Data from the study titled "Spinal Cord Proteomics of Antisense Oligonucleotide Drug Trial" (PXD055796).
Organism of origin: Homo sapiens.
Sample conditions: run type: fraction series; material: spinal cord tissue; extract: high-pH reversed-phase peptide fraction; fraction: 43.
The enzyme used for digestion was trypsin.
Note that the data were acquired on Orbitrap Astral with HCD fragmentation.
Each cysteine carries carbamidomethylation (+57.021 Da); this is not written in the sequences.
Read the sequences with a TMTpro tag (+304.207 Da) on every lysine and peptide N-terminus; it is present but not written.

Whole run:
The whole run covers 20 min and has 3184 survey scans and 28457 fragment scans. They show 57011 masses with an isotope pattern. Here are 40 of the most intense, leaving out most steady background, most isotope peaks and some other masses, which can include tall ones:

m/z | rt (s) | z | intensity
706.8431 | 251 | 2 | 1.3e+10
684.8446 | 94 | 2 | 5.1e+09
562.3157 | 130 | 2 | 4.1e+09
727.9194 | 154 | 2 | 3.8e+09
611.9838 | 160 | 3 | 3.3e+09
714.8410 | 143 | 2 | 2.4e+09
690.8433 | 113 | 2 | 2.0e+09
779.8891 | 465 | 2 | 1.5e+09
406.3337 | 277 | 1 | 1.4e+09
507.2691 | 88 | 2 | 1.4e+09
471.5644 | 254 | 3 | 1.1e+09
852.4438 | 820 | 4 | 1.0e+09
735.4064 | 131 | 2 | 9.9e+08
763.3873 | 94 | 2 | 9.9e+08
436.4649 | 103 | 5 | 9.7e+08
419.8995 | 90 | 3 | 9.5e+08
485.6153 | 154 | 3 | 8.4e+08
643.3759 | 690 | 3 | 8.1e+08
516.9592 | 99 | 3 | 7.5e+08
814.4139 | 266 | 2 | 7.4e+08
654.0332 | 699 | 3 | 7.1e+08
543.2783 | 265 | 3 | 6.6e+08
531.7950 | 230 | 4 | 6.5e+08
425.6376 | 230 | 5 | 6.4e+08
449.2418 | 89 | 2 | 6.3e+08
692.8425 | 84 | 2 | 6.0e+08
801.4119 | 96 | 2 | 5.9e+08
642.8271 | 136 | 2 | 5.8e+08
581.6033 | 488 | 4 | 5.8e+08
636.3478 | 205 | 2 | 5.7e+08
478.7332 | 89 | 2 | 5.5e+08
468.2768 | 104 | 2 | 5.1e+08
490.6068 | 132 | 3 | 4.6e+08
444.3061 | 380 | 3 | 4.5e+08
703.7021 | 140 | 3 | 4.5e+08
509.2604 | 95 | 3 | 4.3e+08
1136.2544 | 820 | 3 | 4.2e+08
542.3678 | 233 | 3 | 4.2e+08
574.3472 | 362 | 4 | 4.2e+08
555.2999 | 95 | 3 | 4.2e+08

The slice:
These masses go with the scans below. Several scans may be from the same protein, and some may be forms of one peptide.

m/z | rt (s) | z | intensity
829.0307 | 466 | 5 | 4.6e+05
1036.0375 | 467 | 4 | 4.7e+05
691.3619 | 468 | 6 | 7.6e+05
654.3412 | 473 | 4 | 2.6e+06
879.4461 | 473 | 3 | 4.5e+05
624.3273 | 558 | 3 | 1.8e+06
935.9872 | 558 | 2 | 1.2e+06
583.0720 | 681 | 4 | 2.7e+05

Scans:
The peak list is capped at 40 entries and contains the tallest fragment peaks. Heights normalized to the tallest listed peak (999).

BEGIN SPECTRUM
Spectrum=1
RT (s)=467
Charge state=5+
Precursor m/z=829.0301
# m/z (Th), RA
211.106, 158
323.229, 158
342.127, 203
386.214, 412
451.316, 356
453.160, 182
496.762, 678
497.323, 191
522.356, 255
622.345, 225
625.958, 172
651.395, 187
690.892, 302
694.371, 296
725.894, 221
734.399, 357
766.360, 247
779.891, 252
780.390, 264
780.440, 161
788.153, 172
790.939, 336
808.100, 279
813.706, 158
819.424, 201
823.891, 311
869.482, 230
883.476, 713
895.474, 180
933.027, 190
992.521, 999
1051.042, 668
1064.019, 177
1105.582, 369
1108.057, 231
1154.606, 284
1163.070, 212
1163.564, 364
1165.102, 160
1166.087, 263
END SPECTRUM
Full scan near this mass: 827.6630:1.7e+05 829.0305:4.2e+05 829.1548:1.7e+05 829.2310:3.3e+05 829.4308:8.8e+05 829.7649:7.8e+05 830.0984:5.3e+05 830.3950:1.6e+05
Proposed sequence: QKQEEESLGQVTDQVEVNAQNSVPDEEAK
Reliability: 90%
From: Caldesmon (CALD1, Q05682)
Peak identities: 992.521: y6, 883.476: b10^2+, 496.762: y6^2+, 734.399: b7^2+, 451.316: y1, 790.939: b8^2+, 690.892: b6^2+, 1154.606: b15^2+, 522.356: y2, 725.894: b7-NH3^2+, 342.127: internal-PDE, 497.323: b3^2+, 933.027: b11^2+, 651.395: y3, 895.474: y5, 780.440: y4

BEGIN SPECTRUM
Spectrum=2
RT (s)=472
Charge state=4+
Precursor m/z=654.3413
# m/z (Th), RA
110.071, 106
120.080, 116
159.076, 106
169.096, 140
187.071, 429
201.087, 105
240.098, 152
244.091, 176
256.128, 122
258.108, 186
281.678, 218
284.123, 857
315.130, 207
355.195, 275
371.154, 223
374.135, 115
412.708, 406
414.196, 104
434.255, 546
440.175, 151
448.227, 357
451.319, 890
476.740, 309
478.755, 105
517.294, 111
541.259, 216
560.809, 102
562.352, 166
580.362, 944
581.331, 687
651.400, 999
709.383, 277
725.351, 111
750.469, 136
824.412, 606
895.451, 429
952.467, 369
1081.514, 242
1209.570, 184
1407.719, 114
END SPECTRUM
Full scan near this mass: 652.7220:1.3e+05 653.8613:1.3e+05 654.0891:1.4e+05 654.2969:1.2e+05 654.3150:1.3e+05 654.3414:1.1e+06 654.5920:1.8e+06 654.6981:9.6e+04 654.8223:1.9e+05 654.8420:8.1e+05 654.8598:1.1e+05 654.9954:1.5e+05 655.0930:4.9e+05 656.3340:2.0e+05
Proposed sequence: EFQDAGEQVVSSPADVAEK
Reliability: 99%
From: 3-hydroxyisobutyrate dehydrogenase, mitochondrial (HIBADH, P31937)
Peak identities: 651.400: y3, 580.362: y2, 451.319: y1, 284.123: internal-PAD, 581.331: b2, 824.412: b4, 434.255: b1, 187.071: internal-DA, 895.451: b5, 952.467: b6, 709.383: b3, 1081.514: b7, 371.154: internal-SPAD, 281.678: y2-H2O^2+, 315.130: internal-QDA, 258.108: internal-EQ, 1209.570: b8, 244.091: internal-QD, 562.352: y2-H2O, 240.098: internal-EQ-H2O, 169.096: internal-PA, 750.469: y4, 256.128: internal-SPA, 120.080: F immonium, 1407.719: b10, 517.294: y7^2+, 159.076: internal-DA-CO, 201.087: internal-AE, 414.196: internal-GEQV, 560.809: y8^2+

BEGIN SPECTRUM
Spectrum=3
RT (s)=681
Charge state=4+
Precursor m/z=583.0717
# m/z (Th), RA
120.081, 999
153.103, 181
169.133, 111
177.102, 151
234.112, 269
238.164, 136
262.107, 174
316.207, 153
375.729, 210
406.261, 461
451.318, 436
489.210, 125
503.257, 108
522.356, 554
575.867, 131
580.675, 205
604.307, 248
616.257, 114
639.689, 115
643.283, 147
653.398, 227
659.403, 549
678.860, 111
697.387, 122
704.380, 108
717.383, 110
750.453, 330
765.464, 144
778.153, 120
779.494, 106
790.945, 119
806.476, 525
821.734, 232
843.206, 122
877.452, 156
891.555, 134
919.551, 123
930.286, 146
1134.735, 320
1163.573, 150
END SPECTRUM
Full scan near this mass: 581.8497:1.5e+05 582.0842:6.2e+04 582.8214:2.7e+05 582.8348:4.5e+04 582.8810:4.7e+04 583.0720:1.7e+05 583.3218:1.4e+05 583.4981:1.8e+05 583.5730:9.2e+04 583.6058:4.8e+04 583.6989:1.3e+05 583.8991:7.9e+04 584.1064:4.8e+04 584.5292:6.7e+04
Proposed sequence: TPVGFIGLGNM[Oxidation]GNPMAK selected as M+1
Reliability: 99%
From: 3-hydroxyisobutyrate dehydrogenase, mitochondrial (HIBADH, P31937)
Peak identities: 120.081: F immonium, 522.356: y2, 659.403: b4, 806.476: b5, 406.261: b1, 451.318: y1, 750.453: y4, 653.398: y3, 375.729: y4^2+, 891.555: a6, 919.551: b6

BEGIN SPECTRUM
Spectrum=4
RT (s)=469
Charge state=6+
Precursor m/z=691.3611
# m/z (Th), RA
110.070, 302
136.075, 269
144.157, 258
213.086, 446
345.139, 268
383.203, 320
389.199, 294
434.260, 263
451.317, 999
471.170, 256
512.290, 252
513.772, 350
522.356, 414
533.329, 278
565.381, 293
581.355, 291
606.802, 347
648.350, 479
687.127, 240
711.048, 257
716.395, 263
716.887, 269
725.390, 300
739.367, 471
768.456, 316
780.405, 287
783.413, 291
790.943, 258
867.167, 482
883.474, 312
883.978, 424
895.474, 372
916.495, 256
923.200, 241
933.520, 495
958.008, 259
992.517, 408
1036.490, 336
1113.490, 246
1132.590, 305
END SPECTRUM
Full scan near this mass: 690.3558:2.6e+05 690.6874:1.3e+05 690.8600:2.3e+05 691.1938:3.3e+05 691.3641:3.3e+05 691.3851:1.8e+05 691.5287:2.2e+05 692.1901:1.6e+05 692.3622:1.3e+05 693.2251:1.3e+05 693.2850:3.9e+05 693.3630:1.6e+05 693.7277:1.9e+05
Proposed sequence: QKQEEESLGQVTDQVEVNAQNSVPDEEAK selected as M+2
Reliability: 60%
From: Caldesmon (CALD1, Q05682), if the peptide is right
Peak identities: 451.317: y1, 883.978: b10^2+ isotope, 522.356: y2, 992.517: y6, 895.474: y5, 883.474: b10^2+, 725.390: b7-H2O^2+, 345.139: internal-TDQ, 790.943: b8^2+, 471.170: internal-PDEE

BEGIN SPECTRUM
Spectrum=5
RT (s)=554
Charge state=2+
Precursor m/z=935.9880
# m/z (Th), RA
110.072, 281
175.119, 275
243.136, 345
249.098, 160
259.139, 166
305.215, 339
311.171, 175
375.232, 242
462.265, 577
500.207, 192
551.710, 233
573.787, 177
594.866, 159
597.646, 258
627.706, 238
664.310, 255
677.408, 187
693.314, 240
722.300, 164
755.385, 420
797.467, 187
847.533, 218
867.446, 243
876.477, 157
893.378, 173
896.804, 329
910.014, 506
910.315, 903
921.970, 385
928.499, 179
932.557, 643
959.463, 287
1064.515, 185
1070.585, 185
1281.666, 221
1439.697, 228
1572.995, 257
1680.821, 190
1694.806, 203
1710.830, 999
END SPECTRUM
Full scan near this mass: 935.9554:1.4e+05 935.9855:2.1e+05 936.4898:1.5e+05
Proposed sequence: QAELEEIYESSIR
Reliability: 90%
From: Adhesion G protein-coupled receptor E5 (ADGRE5, P48960)
Peak identities: 462.265: y4, 305.215: tag ion, 175.119: y1, 867.446: y7, 375.232: y3

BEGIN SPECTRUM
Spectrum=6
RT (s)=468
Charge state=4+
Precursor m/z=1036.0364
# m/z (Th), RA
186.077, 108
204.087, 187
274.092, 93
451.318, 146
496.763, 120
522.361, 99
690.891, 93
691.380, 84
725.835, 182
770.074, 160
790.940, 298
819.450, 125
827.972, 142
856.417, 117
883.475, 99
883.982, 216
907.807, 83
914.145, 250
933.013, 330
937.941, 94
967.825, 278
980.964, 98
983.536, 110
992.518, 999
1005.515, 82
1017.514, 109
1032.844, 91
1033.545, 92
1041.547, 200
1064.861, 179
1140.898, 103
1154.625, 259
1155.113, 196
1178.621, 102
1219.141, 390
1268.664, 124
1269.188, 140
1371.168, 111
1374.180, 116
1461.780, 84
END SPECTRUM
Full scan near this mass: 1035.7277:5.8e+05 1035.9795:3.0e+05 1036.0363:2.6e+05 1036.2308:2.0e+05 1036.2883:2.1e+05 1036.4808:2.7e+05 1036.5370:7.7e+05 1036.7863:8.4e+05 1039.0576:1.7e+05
The same neutral mass as scan 1, in a different charge state and at about the same time. Shared peaks include that scan's b8^2+, b10^2+, b11^2+, b15^2+, y1, y2, y6 and y6^2+.
Proposed sequence: QKQEEESLGQVTDQVEVNAQNSVPDEEAK
Reliability: 90%
From: Caldesmon (CALD1, Q05682)
Peak identities: 992.518: y6, 1219.141: b16^2+, 933.013: b11^2+, 790.940: b8^2+, 1154.625: b15^2+, 451.318: y1, 819.450: b9^2+, 1268.664: b17^2+, 496.763: y6^2+, 983.536: b12^2+, 1178.621: y8, 522.361: y2, 883.475: b10^2+, 690.891: b6^2+

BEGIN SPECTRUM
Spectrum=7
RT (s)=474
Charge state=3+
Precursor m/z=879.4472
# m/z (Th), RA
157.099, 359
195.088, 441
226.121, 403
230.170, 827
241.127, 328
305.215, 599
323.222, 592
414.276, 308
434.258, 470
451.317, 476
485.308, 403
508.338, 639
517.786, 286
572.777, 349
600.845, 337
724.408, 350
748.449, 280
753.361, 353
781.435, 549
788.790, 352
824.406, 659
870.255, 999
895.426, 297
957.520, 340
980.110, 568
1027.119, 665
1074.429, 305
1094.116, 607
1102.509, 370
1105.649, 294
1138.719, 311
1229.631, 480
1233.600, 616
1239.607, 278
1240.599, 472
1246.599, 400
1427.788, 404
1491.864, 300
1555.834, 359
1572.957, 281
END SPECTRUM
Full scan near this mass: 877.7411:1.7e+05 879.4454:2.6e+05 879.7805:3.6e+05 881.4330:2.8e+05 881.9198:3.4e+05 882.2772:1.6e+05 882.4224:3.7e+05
Proposed sequence: EFQDAGEQVVSSPADVAEK with a sodium ion in place of a proton (+21.982 Da); the site is not settled
Reliability: 40%
From: 3-hydroxyisobutyrate dehydrogenase, mitochondrial (HIBADH, P31937), if the peptide is right
Peak identities: 824.406: b4, 305.215: tag ion, 1229.631: y9, 451.317: y1, 434.258: b1, 1427.788: y11, 1555.834: y12

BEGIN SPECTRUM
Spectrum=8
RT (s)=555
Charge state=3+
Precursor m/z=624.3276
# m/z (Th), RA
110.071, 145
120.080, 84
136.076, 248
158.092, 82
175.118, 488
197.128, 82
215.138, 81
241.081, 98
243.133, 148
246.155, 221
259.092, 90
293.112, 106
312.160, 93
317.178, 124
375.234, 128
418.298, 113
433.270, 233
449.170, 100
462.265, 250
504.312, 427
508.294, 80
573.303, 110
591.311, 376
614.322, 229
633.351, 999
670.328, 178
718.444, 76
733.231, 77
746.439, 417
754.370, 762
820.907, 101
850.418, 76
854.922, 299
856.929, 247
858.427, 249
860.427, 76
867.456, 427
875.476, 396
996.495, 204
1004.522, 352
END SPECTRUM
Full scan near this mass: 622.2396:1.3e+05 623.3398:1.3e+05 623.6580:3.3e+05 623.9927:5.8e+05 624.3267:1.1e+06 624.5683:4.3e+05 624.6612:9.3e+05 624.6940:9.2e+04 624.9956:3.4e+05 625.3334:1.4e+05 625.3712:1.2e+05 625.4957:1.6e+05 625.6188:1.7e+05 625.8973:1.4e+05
The same neutral mass as scan 5, at another charge and at about the same time. The peaks in common include scan 5's y1, y3, y4 and y7.
Proposed sequence: QAELEEIYESSIR
Reliability: 99%
From: Adhesion G protein-coupled receptor E5 (ADGRE5, P48960)
Peak identities: 633.351: b3, 754.370: y6, 175.118: y1, 504.312: b2, 867.456: y7, 746.439: b4, 875.476: b5, 591.311: y5, 1004.522: b6, 462.265: y4, 136.076: Y immonium, 433.270: b1, 996.495: y8, 243.133: internal-EL, 375.234: y3, 573.303: y5-H2O, 293.112: internal-YE, 241.081: internal-EE-H2O, 259.092: internal-EE, 158.092: y1-NH3, 215.138: internal-EL-CO, 718.444: a4, 850.418: y7-NH3

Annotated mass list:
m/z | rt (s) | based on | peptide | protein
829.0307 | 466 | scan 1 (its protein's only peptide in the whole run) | QKQEEESLGQVTDQVEVNAQNSVPDEEAK | CALD1 (rests on one peptide)
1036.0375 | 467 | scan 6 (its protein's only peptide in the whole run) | QKQEEESLGQVTDQVEVNAQNSVPDEEAK | CALD1 (rests on one peptide)
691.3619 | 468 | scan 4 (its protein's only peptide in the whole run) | QKQEEESLGQVTDQVEVNAQNSVPDEEAK selected as M+2 (uncertain) | CALD1, if the peptide is right (rests on one peptide)
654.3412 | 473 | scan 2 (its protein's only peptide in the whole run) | EFQDAGEQVVSSPADVAEK | HIBADH (rests on one peptide)
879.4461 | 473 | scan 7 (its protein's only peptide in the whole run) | EFQDAGEQVVSSPADVAEK with a sodium ion in place of a proton (+21.982 Da); the site is not settled (only a guess) | HIBADH, if the peptide is right (rests on one peptide)
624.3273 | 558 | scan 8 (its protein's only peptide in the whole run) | QAELEEIYESSIR | ADGRE5 (rests on one peptide)
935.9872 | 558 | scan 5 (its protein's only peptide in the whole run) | QAELEEIYESSIR | ADGRE5 (rests on one peptide)
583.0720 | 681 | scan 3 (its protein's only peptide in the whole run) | TPVGFIGLGNM[Oxidation]GNPMAK selected as M+1 | HIBADH (rests on one peptide)

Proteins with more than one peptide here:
- Scans 2 and 3: 2 peptides of 3-hydroxyisobutyrate dehydrogenase, mitochondrial (HIBADH, P31937). These scans cover residues 40-56 and 77-95 of its 336 residues. Scan 7 may belong here too.